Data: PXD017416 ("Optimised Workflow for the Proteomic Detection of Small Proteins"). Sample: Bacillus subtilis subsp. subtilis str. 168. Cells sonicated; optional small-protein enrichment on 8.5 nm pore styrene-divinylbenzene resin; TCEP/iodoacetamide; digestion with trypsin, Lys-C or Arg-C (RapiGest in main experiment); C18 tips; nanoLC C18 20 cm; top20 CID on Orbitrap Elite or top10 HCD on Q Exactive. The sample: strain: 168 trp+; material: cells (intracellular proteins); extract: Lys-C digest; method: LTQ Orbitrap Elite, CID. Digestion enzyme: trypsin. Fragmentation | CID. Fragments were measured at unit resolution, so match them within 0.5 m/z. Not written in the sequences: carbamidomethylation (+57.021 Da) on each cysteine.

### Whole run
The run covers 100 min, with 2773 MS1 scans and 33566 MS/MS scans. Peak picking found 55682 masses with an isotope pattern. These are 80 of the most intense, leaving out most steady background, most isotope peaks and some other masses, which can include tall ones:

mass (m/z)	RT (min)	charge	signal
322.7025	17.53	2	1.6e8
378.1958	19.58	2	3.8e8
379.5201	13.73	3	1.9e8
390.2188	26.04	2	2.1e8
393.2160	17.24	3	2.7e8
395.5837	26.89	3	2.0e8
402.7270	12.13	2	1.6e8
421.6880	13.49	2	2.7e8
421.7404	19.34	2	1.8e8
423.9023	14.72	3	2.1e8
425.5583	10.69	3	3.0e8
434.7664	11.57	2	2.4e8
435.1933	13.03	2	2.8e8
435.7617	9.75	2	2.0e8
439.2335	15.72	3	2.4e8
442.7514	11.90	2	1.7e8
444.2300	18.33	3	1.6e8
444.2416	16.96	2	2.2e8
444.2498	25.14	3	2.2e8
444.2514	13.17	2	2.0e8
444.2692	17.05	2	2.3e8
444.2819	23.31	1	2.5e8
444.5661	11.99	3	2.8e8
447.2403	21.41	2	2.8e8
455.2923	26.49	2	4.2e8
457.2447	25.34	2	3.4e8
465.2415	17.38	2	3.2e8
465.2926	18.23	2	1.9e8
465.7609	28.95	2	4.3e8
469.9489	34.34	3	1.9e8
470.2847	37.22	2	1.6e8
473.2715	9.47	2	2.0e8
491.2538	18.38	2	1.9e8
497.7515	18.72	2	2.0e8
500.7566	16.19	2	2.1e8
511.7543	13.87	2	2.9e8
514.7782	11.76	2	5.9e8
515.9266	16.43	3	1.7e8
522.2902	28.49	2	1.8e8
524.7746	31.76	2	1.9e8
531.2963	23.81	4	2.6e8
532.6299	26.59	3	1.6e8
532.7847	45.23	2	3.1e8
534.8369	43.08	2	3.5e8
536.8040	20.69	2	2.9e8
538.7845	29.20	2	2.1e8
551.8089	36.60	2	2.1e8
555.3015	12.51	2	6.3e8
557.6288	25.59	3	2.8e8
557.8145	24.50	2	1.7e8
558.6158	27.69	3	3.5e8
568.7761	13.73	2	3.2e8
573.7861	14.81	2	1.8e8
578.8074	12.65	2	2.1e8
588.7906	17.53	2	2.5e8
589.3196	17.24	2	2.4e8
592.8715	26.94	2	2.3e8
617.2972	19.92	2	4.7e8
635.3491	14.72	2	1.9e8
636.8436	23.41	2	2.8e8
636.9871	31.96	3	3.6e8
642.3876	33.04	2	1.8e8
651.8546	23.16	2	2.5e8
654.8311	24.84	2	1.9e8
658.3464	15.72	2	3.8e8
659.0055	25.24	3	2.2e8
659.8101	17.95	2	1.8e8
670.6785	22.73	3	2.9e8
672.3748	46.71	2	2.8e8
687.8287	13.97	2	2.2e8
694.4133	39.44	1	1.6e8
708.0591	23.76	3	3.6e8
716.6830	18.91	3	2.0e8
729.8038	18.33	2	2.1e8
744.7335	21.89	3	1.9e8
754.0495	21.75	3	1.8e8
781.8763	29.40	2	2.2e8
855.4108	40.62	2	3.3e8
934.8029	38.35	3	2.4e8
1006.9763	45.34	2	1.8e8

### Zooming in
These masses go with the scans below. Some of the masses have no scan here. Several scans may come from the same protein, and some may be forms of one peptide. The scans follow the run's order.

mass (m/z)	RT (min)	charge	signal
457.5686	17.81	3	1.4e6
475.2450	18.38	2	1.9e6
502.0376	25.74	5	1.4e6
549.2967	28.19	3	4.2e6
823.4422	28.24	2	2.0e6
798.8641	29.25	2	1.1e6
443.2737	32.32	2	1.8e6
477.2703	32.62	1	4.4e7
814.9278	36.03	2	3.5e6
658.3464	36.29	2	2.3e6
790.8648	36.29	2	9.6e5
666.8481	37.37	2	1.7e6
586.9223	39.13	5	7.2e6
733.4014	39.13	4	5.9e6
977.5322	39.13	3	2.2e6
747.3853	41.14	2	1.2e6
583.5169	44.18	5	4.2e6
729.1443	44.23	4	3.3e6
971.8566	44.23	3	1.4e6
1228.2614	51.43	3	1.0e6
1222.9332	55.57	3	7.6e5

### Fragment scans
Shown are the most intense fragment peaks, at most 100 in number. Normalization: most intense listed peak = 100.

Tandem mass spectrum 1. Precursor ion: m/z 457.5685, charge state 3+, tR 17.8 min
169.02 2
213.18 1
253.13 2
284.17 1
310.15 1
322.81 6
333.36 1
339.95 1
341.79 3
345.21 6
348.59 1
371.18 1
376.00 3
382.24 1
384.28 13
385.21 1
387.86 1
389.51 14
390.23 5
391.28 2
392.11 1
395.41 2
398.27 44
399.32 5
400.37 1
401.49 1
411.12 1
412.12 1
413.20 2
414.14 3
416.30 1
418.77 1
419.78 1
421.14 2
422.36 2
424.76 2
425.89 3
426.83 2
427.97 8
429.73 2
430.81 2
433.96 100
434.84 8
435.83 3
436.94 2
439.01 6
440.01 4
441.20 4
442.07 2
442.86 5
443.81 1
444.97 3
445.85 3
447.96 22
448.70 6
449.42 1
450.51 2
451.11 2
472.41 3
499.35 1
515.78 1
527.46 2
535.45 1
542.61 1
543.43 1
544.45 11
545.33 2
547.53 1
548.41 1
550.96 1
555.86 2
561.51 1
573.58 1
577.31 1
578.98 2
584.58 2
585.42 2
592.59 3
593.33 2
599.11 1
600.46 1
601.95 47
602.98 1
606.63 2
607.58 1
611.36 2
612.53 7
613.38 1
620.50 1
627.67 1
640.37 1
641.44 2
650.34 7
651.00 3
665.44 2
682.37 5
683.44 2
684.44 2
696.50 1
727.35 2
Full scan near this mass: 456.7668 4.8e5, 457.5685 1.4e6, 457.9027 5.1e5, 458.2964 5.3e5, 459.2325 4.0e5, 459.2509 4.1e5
Fragment annotation: {"472.41": "y8++", "544.45": "y10++", "601.95": "y11++", "650.34": "y12++", "433.96": "y12+++", "398.27": "y3-H2O"}
Candidate sequences:
1. APDGSPSDVERIK | 99%
Source protein: Sulfite reductase [NADPH] hemoprotein beta-component (cysI, O32213)

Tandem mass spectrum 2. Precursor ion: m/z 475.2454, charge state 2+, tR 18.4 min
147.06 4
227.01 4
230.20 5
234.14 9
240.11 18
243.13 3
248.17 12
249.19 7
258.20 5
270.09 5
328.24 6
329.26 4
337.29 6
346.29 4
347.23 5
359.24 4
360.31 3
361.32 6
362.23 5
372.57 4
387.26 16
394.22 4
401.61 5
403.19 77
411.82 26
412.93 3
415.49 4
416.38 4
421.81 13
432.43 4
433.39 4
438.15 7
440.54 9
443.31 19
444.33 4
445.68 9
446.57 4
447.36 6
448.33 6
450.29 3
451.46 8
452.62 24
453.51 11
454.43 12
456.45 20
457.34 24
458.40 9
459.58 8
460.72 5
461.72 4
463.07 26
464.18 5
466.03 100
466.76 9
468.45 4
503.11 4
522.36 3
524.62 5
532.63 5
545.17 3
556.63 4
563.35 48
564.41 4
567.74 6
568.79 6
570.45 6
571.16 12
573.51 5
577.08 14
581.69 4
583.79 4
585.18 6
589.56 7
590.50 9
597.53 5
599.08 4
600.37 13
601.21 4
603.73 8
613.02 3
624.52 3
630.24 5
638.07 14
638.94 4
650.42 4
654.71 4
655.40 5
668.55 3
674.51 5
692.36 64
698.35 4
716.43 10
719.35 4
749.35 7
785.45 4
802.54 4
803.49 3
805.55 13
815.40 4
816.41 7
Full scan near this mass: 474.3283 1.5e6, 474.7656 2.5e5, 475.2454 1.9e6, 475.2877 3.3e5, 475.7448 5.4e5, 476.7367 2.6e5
Fragment annotation: {"234.14": "y2", "563.35": "y5", "692.36": "y6", "805.55": "y7", "403.19": "y7++", "258.20": "b3", "387.26": "b4", "716.43": "b7", "240.11": "b3-H2O", "785.45": "b8-H2O", "230.20": "a3", "466.03": "prec-H2O++", "564.41": "y5 13C"}
Candidate sequences:
1. GSIESEISK | 99%
Source protein: Uncharacterized protein YbcI (ybcI, O34380)

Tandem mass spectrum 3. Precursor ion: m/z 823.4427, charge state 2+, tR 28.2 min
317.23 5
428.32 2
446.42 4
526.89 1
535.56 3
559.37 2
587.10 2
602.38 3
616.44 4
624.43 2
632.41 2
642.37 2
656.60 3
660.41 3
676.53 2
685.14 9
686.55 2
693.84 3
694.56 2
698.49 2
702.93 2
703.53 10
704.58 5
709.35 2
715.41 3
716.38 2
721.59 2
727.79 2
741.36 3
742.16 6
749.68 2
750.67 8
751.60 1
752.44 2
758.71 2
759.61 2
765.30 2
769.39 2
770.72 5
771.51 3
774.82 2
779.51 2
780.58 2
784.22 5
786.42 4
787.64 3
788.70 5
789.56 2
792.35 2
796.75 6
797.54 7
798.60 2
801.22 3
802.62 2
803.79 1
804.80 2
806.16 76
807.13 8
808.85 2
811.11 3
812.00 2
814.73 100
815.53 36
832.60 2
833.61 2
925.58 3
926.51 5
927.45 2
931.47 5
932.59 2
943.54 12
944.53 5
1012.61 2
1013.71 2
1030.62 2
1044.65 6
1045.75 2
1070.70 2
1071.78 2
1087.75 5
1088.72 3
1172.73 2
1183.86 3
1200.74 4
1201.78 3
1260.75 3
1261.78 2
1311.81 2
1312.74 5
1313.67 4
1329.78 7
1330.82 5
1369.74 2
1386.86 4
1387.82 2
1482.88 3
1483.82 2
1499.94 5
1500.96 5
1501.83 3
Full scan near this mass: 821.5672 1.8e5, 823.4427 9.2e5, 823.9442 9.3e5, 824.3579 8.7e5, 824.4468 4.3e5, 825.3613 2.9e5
Fragment annotation: {"317.23": "y3", "446.42": "y4", "616.44": "y6", "703.53": "y7", "832.60": "y8", "931.47": "y9", "1044.65": "y10", "1260.75": "y12", "602.38": "b5", "715.41": "b6", "943.54": "b8", "1087.75": "b10", "1200.74": "b11", "1329.78": "b12", "1386.86": "b13", "797.54": "b7-NH3", "925.58": "b8-H2O", "926.51": "b8-NH3", "1012.61": "b9-H2O", "1311.81": "b12-H2O", "1312.74": "b12-NH3", "685.14": "b13-H2O++", "1482.88": "b14-NH3", "1172.73": "a11", "814.73": "prec-H2O++", "704.58": "y7 13C", "716.38": "b6 13C", "798.60": "b7-NH3 13C", "833.61": "y8 13C", "927.45": "b8-NH3 13C", "932.59": "y9 13C", "944.53": "b8 13C", "1045.75": "y10 13C", "1088.72": "b10 13C", "1201.78": "b11 13C", "1261.78": "y12 13C", "1313.67": "b12-NH3 13C", "1330.82": "b12 13C", "1387.82": "b13 13C", "1483.82": "b14-NH3 13C"}
Candidate sequences:
1. QTRSELVESGIEGLK | 99%
Source protein: Uncharacterized protein YbcI (ybcI, O34380)

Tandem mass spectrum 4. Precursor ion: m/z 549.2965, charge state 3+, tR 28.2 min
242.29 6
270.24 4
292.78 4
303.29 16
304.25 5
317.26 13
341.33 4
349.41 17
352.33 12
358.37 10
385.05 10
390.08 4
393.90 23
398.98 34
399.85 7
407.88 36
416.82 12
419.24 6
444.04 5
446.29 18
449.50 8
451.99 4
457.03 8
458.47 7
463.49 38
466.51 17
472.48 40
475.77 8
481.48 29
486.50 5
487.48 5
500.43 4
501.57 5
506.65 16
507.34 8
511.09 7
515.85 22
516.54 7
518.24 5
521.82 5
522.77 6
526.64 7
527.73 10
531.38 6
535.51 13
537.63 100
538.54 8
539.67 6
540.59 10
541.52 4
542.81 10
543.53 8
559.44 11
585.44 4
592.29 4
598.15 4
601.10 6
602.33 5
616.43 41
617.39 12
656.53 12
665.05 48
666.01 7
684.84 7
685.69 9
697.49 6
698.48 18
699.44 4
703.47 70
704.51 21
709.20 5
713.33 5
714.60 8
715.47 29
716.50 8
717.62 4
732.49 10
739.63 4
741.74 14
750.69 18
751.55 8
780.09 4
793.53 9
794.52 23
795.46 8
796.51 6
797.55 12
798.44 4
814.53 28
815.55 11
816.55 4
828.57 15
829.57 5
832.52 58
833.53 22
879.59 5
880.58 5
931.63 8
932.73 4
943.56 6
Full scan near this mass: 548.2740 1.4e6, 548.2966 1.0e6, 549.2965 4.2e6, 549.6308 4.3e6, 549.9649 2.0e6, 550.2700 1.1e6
The same neutral mass as scan 3, in a different charge state and at about the same time. Recurring here: scan 3's b6, b8, y3, y4, y6, y7, y8 and y9.
Fragment annotation: {"317.26": "y3", "446.29": "y4", "559.44": "y5", "616.43": "y6", "703.47": "y7", "352.33": "y7++", "832.52": "y8", "416.82": "y8++", "931.63": "y9", "466.51": "y9++", "715.47": "b6", "814.53": "b7", "407.88": "b7++", "943.56": "b8", "472.48": "b8++", "515.85": "b9++", "242.29": "y2-H2O", "398.98": "b7-H2O++", "463.49": "b8-H2O++", "535.51": "b10-H2O++", "656.53": "b12-H2O++", "358.37": "b6++ or a3", "750.69": "b14++ or y14-H2O++", "617.39": "y6 13C", "704.51": "y7 13C", "716.50": "b6 13C", "815.55": "b7 13C", "833.53": "y8 13C", "932.73": "y9 13C"}
Candidate sequences:
1. QTRSELVESGIEGLK | 99%
Source protein: Uncharacterized protein YbcI (ybcI, O34380)

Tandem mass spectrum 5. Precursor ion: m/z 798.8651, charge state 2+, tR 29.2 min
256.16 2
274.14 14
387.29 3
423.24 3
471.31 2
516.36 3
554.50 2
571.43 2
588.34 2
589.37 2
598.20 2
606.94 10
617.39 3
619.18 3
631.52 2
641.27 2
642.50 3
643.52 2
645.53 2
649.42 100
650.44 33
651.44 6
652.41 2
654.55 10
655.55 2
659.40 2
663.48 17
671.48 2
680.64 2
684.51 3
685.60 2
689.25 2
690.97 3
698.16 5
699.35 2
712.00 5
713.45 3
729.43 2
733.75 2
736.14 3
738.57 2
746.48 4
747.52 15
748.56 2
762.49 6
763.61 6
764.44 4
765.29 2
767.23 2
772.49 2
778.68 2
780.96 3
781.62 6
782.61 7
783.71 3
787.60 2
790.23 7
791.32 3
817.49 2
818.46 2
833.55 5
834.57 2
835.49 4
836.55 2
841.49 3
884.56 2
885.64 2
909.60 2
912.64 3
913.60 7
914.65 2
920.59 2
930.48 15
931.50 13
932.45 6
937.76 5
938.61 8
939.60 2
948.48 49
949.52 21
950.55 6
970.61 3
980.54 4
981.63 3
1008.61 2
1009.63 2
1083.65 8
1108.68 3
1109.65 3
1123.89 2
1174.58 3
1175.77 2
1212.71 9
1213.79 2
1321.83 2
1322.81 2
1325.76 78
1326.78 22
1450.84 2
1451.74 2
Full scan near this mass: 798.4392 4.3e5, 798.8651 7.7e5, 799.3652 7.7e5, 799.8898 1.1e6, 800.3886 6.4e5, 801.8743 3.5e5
Fragment annotation: {"423.24": "y3", "649.42": "y5", "762.49": "y6", "833.55": "y7", "980.54": "y8", "1108.68": "y9", "654.55": "y11++", "617.39": "b6", "835.49": "b8", "948.48": "b9", "1174.58": "b11", "1321.83": "b12", "1450.84": "b13", "747.52": "b7-NH3", "817.49": "b8-H2O", "930.48": "b9-H2O", "589.37": "a6", "650.44": "y5 13C", "748.56": "b7-NH3 13C", "834.57": "y7 13C", "836.55": "b8 13C", "949.52": "b9 13C", "981.63": "y8 13C", "1175.77": "b11 13C", "1451.74": "b13 13C"}
Candidate sequences:
1. SDSAQQM[Oxidation]AIPEFEK | 99%
Source protein: Protein AroA(G) (aroA, P39912)

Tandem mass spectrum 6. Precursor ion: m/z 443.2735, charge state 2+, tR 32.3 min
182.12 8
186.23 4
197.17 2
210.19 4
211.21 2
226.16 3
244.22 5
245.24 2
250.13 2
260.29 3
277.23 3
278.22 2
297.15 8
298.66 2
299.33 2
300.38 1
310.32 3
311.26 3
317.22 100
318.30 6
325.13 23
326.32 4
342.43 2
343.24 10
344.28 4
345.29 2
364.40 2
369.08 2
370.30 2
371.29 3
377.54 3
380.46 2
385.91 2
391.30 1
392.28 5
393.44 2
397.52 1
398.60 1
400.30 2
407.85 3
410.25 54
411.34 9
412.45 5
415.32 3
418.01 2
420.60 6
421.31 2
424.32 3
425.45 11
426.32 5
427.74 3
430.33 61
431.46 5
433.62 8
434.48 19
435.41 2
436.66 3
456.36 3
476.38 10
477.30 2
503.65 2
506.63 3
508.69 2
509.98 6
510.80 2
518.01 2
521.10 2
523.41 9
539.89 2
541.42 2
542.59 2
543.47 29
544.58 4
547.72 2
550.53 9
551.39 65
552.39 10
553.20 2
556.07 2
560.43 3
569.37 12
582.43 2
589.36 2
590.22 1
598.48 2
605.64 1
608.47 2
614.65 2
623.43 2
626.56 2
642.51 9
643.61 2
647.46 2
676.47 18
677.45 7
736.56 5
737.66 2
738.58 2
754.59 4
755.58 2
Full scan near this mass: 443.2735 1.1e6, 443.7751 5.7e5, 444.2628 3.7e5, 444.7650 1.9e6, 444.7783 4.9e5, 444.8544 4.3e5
Fragment annotation: {"260.29": "y2", "317.22": "y3", "430.33": "y4", "543.47": "y5", "642.51": "y6", "244.22": "b2", "343.24": "b3", "456.36": "b4", "569.37": "b5", "754.59": "b7", "226.16": "b2-H2O", "325.13": "b3-H2O", "551.39": "b5-H2O", "608.47": "b6-H2O", "736.56": "b7-H2O", "434.48": "prec-H2O++", "431.46": "y4 13C", "544.58": "y5 13C", "643.61": "y6 13C", "737.66": "b7-H2O 13C", "755.58": "b7 13C"}
Candidate sequences:
1. ENVIIGKL | 99%
Source protein: DNA-directed RNA polymerase subunit beta' (rpoC, P37871)

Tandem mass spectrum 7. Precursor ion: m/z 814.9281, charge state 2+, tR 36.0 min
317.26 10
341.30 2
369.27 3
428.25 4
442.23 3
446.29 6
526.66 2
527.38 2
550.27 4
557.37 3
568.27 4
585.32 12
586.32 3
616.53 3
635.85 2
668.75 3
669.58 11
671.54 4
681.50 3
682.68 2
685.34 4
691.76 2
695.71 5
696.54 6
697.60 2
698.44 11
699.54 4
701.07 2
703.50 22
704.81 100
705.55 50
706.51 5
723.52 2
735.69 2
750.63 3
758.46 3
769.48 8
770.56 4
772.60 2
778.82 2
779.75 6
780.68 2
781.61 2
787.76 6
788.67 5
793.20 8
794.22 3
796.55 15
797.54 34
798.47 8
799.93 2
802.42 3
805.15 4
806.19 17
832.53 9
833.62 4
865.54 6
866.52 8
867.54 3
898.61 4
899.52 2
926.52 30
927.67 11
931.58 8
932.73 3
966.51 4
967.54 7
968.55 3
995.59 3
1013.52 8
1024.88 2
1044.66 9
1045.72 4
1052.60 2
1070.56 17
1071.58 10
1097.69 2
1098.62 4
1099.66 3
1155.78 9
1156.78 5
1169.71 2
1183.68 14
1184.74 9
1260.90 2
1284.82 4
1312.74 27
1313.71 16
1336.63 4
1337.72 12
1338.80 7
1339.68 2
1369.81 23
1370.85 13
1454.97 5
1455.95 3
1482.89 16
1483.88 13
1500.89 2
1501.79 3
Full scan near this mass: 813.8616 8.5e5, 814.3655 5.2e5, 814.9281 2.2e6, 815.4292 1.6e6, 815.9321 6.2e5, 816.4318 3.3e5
Compared with scan 4, this peptide measures about 17.03 Da lighter. Shared peaks include that scan's y3, y4, y6, y7, y8 and y9. Shifted by that mass: scan 4's b6 to 698.44, b7 to 797.54, b8 to 926.52.
Fragment annotation: {"317.26": "y3", "446.29": "y4", "616.53": "y6", "703.50": "y7", "832.53": "y8", "931.58": "y9", "1044.66": "y10", "1260.90": "y12", "369.27": "b3", "585.32": "b5", "698.44": "b6", "797.54": "b7", "926.52": "b8", "1013.52": "b9", "1070.56": "b10", "1183.68": "b11", "1312.74": "b12", "1369.81": "b13", "1482.89": "b14", "1500.89": "y14-NH3", "568.27": "b5-NH3", "681.50": "b6-NH3", "995.59": "b9-H2O", "1052.60": "b10-H2O", "341.30": "a3", "557.37": "a5", "769.48": "a7", "1155.78": "y11-H2O or a11", "806.19": "prec-H2O++", "586.32": "b5 13C", "699.54": "b6 13C", "798.47": "b7 13C", "833.62": "y8 13C", "927.67": "b8 13C", "932.73": "y9 13C", "1045.72": "y10 13C", "1071.58": "b10 13C", "1184.74": "b11 13C", "1313.71": "b12 13C", "1370.85": "b13 13C", "1483.88": "b14 13C"}
Candidate sequences:
1. [Gln->pyro-Glu]-QTRSELVESGIEGLK | 99%
Source protein: Uncharacterized protein YbcI (ybcI, O34380)

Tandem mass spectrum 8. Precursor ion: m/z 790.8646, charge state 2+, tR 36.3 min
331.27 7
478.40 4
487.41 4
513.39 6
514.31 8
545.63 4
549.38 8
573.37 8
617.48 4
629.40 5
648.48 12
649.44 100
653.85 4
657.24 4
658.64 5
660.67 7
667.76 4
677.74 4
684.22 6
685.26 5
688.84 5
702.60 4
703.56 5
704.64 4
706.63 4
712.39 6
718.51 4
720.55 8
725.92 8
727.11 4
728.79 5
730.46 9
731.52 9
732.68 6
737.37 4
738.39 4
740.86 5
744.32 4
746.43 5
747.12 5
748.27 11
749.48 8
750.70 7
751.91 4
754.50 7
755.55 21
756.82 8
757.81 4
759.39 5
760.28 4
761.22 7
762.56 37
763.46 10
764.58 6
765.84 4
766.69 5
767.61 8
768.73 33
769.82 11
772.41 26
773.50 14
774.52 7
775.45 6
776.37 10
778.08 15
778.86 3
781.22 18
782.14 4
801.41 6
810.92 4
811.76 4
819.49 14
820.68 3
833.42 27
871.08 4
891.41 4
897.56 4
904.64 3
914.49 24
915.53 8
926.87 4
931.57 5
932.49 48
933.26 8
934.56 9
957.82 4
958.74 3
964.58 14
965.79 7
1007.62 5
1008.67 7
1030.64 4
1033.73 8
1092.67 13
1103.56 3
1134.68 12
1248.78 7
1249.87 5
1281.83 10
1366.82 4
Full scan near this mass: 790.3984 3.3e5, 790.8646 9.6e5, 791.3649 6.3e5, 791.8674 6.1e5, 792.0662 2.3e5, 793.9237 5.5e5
Compared with scan 5, this peptide measures about 16.00 Da lighter. Shared peaks include scan 5's b6, y5, y6 and y7. Moved by the same mass: scan 5's b8 to 819.49, b9 to 932.49, y8 to 964.58, y9 to 1092.67.
Fragment annotation: {"649.44": "y5", "762.56": "y6", "833.42": "y7", "964.58": "y8", "1092.67": "y9", "617.48": "b6", "748.27": "b7", "819.49": "b8", "932.49": "b9", "730.46": "b7-H2O", "801.41": "b8-H2O", "914.49": "b9-H2O", "763.46": "y6 13C", "820.68": "b8 13C"}
Candidate sequences:
1. SDSAQQMAIPEFEK | 85%
Source protein: Protein AroA(G) (aroA, P39912)

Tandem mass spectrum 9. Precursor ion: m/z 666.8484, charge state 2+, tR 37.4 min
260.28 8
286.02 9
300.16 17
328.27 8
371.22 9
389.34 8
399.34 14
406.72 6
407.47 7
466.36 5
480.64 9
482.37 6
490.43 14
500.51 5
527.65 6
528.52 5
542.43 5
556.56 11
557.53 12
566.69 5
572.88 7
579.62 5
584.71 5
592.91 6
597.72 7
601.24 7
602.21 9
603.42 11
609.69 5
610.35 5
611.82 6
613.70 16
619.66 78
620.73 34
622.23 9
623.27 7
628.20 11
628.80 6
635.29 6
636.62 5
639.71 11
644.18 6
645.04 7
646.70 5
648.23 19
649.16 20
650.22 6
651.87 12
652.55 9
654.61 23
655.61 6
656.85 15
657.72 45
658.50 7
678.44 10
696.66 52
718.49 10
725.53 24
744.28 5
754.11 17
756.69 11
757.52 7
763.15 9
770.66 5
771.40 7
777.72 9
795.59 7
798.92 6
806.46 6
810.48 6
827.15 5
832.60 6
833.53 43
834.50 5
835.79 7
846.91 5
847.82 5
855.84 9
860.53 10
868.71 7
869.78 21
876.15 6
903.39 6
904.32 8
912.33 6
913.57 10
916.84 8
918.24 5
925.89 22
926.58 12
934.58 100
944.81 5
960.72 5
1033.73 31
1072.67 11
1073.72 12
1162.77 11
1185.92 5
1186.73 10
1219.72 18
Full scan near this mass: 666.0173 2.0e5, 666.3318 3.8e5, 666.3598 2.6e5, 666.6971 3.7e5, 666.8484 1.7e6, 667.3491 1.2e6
Fragment annotation: {"260.28": "y2", "389.34": "y3", "490.43": "y4", "603.42": "y5", "718.49": "y6", "833.53": "y7", "934.58": "y8", "1033.73": "y9", "1162.77": "y10", "1219.72": "y11", "300.16": "b3", "399.34": "b4", "500.51": "b5", "1073.72": "b10", "1186.73": "b11", "482.37": "b5-H2O", "926.58": "b9-H2O", "657.72": "prec-H2O++", "834.50": "y7 13C"}
Candidate sequences:
1. IGEVTDDLTEIK | 99%
Source protein: Putative efflux system component YknX (yknX, O31710)

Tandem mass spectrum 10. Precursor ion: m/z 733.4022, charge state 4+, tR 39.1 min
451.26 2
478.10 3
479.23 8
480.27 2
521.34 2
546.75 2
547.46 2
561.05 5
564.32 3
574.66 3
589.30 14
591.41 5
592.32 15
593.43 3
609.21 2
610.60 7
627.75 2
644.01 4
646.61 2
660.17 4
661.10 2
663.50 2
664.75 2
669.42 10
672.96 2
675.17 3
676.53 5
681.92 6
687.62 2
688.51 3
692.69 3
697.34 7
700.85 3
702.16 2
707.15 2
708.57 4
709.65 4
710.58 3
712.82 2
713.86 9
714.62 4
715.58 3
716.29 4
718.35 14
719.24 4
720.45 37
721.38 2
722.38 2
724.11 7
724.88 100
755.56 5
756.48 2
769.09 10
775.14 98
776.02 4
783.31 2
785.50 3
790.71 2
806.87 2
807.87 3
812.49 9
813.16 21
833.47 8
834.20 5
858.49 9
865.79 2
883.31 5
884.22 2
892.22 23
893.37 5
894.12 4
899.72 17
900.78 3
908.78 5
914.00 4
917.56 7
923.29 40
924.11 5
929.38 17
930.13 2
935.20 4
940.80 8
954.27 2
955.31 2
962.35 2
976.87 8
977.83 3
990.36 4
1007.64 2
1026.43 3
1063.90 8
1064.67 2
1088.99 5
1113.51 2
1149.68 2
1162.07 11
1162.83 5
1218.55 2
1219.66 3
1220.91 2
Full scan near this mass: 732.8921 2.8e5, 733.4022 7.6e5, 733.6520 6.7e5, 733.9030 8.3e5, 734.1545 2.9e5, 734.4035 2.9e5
Fragment annotation: {"755.56": "y7", "589.30": "y16+++", "940.80": "y17++", "1063.90": "y19++", "1162.07": "y21++", "775.14": "y21+++", "812.49": "y22+++", "858.49": "y23+++", "892.22": "y24+++", "479.23": "b4-NH3", "592.32": "b5-NH3 or y10++", "480.27": "b4-NH3 13C", "756.48": "y7 13C"}
Candidate sequences:
1. QETHLPVFVDVTHSTGRRDLLLPTAK | 99%
Source protein: Protein AroA(G) (aroA, P39912)

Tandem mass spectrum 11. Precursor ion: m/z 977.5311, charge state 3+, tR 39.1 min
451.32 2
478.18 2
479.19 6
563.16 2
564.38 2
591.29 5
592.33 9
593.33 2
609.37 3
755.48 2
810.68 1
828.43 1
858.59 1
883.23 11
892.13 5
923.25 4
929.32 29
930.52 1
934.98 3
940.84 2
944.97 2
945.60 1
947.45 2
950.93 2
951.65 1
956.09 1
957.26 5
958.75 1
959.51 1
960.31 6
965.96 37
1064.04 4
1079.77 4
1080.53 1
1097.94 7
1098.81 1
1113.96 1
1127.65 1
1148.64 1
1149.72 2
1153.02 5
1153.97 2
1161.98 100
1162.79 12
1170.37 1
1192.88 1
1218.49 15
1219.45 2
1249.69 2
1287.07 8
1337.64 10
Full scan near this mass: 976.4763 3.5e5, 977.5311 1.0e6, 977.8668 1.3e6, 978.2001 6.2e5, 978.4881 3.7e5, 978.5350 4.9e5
Same neutral mass as scan 10, in a different charge state and at about the same time. The peaks in common include that scan's y7, y17++, y21++ and y24+++.
Fragment annotation: {"755.48": "y7", "883.23": "y16++", "940.84": "y17++", "1161.98": "y21++", "1218.49": "y22++", "1287.07": "y23++", "1337.64": "y24++", "892.13": "y24+++", "934.98": "y25+++", "609.37": "b5", "479.19": "b4-NH3", "591.29": "b5-H2O", "1079.77": "b19-H2O++", "592.33": "b5-NH3 or y10++"}
Candidate sequences:
1. QETHLPVFVDVTHSTGRRDLLLPTAK | 90%
Source protein: Protein AroA(G) (aroA, P39912)

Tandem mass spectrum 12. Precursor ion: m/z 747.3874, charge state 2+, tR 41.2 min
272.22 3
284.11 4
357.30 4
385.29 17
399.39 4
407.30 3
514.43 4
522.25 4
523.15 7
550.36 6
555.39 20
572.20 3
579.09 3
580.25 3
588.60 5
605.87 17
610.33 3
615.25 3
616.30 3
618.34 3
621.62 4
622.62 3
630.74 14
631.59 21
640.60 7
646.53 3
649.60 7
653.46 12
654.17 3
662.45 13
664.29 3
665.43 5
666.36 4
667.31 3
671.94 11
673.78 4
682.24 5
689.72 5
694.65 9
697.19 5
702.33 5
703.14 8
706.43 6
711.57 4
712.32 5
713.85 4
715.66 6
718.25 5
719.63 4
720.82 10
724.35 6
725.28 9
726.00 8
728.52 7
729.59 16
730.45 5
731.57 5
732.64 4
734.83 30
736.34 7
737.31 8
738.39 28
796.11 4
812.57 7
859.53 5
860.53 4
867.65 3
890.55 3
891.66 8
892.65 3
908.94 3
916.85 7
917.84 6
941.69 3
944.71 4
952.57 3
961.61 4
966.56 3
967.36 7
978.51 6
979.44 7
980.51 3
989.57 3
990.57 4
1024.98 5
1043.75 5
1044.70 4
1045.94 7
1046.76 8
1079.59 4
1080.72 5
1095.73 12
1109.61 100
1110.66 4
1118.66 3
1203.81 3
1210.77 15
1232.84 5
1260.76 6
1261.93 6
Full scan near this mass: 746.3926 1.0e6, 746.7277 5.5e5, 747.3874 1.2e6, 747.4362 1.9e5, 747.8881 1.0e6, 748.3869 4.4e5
Fragment annotation: {"550.36": "y5", "812.57": "y7", "941.69": "y8", "1109.61": "y10", "555.39": "y10++", "1210.77": "y11", "605.87": "y11++", "662.45": "y12++", "385.29": "b4", "944.71": "b9", "1043.75": "b10", "1203.81": "b11", "1260.76": "b12", "653.46": "y12-H2O++", "357.30": "a4", "738.39": "prec-H2O++", "1044.70": "b10 13C", "1110.66": "y10 13C"}
Candidate sequences:
1. GILTPAEYVVCGSK | 99%
Source protein: Uncharacterized protein YbcI (ybcI, O34380)

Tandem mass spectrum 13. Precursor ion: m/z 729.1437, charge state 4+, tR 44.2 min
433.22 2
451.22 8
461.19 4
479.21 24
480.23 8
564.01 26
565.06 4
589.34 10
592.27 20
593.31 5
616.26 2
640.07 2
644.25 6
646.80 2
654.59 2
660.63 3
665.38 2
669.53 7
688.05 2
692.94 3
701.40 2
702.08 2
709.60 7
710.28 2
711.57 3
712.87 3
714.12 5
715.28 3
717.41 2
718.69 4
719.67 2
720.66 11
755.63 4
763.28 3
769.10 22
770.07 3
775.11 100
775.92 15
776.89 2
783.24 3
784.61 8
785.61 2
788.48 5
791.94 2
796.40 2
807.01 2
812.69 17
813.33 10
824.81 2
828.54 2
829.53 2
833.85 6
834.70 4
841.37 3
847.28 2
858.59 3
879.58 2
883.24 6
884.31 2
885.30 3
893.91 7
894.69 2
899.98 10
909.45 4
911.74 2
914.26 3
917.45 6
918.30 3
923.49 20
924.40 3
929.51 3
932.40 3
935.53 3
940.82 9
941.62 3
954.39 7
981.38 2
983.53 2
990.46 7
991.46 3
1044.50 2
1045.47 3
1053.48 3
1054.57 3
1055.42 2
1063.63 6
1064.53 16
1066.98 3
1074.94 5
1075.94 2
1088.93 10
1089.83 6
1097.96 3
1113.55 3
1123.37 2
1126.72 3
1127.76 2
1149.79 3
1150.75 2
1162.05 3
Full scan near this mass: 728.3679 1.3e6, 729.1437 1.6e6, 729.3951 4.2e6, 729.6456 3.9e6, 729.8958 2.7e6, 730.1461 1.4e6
Against scan 11, this peptide measures about 17.03 Da lighter. The peaks in common include that scan's y7 and y17++. Moved by the same mass: that scan's b5 to 592.27.
Fragment annotation: {"755.63": "y7", "589.34": "y16+++", "940.82": "y17++", "775.11": "y21+++", "812.69": "y22+++", "479.21": "b4", "592.27": "b5", "788.48": "b7", "720.66": "b19+++", "923.49": "b25+++", "769.10": "y21-H2O+++ or y21-NH3+++", "480.23": "b4 13C", "593.31": "b5 13C"}
Candidate sequences:
1. [Gln->pyro-Glu]-QETHLPVFVDVTHSTGRRDLLLPTAK | 99%
Source protein: Protein AroA(G) (aroA, P39912)

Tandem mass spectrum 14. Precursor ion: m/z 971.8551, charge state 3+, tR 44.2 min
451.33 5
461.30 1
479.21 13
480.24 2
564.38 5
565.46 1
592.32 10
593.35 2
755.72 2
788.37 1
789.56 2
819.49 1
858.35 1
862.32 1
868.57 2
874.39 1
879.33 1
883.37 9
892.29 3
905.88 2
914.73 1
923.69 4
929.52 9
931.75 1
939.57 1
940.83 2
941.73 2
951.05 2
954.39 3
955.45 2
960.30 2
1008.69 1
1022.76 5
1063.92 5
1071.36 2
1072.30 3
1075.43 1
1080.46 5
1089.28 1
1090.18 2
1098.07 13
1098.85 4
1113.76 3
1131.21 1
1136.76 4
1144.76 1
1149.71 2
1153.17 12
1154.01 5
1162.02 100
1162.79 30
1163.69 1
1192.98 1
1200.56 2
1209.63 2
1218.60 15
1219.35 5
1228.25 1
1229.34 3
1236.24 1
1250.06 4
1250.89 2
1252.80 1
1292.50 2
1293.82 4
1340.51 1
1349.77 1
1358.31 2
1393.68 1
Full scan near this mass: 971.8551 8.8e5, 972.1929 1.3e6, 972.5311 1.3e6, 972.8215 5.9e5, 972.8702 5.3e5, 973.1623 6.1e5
Relative to scan 11, the neutral mass is about 17.03 Da lighter. Recurring here: that scan's y16++, y21++ and y22++. Shifted by that mass: scan 11's b5 to 592.32.
Fragment annotation: {"883.37": "y16++", "1063.92": "y19++", "1162.02": "y21++", "1218.60": "y22++", "479.21": "b4", "592.32": "b5", "1022.76": "b18++", "1136.76": "b20++", "480.24": "b4 13C", "593.35": "b5 13C"}
Candidate sequences:
1. [Gln->pyro-Glu]-QETHLPVFVDVTHSTGRRDLLLPTAK | 90%
Source protein: Protein AroA(G) (aroA, P39912)

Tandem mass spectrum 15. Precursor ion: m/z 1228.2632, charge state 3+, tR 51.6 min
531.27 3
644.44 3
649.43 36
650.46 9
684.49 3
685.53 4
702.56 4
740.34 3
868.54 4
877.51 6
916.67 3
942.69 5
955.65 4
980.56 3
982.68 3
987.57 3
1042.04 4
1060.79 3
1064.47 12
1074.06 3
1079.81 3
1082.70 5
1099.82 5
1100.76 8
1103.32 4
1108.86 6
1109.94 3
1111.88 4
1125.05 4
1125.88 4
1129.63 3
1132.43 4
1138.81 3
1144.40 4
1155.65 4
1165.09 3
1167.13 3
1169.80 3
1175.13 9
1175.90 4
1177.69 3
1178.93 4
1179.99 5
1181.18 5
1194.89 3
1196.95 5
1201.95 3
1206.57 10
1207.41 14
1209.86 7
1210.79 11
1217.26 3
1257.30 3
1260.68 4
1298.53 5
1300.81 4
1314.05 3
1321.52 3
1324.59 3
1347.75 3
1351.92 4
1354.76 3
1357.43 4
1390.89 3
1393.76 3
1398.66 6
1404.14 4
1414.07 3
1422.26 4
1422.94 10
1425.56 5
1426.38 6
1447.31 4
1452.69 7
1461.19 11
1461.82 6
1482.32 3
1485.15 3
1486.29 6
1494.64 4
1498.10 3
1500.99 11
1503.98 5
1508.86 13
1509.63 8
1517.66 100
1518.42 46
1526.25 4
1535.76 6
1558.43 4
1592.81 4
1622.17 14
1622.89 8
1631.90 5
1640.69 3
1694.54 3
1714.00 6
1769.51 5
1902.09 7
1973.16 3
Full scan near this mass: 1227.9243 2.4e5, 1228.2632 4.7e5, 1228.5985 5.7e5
Fragment annotation: {"649.43": "y5", "980.56": "y8", "1207.41": "y22++", "1257.30": "y23++", "1357.43": "y25++", "1422.94": "y26++", "1500.99": "y28++", "1503.98": "b16", "1902.09": "b20", "1973.16": "b21", "1461.19": "b30++", "1517.66": "b31++", "1175.13": "y34-H2O+++", "1508.86": "b31-H2O++", "1622.17": "b33-H2O++ or y31++", "650.46": "y5 13C"}
Candidate sequences:
1. AALAIGADGVMAEVHPDPSVALSDSAQ[Deamidated]QM[Oxidation]AIPEFEK | 40%
2. AALAIGADGVMAEVHPDPSVALSDSAQQ[Deamidated]M[Oxidation]AIPEFEK | 25%
The peaks do not settle the modification site.
Source protein: Protein AroA(G) (aroA, P39912), if the peptide is right

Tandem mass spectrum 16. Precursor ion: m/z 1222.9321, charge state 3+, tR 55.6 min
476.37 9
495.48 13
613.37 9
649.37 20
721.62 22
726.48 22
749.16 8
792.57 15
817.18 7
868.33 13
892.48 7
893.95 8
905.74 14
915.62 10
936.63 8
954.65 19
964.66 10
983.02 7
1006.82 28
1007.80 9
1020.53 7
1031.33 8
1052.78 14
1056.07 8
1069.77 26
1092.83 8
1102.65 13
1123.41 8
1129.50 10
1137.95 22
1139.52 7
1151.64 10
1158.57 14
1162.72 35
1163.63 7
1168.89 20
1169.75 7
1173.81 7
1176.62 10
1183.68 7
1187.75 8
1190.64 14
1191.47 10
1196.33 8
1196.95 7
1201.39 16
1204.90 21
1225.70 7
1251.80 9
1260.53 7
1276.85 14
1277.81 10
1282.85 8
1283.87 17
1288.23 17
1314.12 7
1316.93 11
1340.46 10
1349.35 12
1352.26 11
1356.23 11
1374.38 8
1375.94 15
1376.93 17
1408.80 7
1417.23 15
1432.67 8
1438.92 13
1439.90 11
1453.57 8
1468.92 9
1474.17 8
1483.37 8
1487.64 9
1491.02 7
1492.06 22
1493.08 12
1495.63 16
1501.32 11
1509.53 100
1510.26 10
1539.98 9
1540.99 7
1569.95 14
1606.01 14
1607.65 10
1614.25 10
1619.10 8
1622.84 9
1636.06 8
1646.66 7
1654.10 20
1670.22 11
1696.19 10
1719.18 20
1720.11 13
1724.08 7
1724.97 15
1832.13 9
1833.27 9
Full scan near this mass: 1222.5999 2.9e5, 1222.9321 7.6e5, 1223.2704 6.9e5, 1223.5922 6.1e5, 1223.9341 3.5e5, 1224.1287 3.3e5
Fragment annotation: {"649.37": "y5", "964.66": "y8", "1670.22": "y32++", "1417.23": "b29++", "1509.53": "b31++", "1696.19": "b34++"}
Candidate sequences:
1. AALAIGADGVMAEVHPDPSVALSDSAQQMAIPEFEK with an M+1 precursor | 20%
2. AALAIGADGVMAEVHPDPSVALSDSAQ[Deamidated]QMAIPEFEK | 15%
Deamidation and a 13C precursor both add about 1 Da.
Source protein: Protein AroA(G) (aroA, P39912), if the peptide is right

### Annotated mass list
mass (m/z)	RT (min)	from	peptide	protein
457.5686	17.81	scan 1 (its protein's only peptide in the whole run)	APDGSPSDVERIK	cysI (rests on one peptide)
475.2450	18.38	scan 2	GSIESEISK	ybcI
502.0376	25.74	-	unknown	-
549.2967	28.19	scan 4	QTRSELVESGIEGLK	ybcI
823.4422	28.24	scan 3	QTRSELVESGIEGLK	ybcI
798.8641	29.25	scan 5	SDSAQQM[Oxidation]AIPEFEK	aroA
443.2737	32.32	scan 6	ENVIIGKL	rpoC
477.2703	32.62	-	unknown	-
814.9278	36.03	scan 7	[Gln->pyro-Glu]-QTRSELVESGIEGLK	ybcI
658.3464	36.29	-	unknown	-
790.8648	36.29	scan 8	SDSAQQMAIPEFEK	aroA
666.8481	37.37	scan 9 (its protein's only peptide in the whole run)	IGEVTDDLTEIK	yknX (rests on one peptide)
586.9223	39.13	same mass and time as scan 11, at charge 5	QETHLPVFVDVTHSTGRRDLLLPTAK	aroA
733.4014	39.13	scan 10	QETHLPVFVDVTHSTGRRDLLLPTAK	aroA
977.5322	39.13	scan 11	QETHLPVFVDVTHSTGRRDLLLPTAK	aroA
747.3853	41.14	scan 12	GILTPAEYVVCGSK	ybcI
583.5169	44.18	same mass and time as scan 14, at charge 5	[Gln->pyro-Glu]-QETHLPVFVDVTHSTGRRDLLLPTAK	aroA
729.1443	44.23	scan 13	[Gln->pyro-Glu]-QETHLPVFVDVTHSTGRRDLLLPTAK	aroA
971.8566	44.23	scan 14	[Gln->pyro-Glu]-QETHLPVFVDVTHSTGRRDLLLPTAK	aroA
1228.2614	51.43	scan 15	AALAIGADGVMAEVHPDPSVALSDSAQ[Deamidated]QM[Oxidation]AIPEFEK (only a guess)	aroA, if the peptide is right
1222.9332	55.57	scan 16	AALAIGADGVMAEVHPDPSVALSDSAQQMAIPEFEK with an M+1 precursor (only a guess)	aroA, if the peptide is right

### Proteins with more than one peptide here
- Scans 2, 3, 4, 7 and 12: 3 peptides of Uncharacterized protein YbcI (ybcI, O34380). These scans cover residues 6-14, 46-59 and 67-81 of its 124 residues.
- Scans 5, 8, 10, 11, 13 and 14: 2 peptides of Protein AroA(G) (aroA, P39912). These scans cover residues 284-309 and 332-345 of its 358 residues. Scans 15 and 16 may belong here too.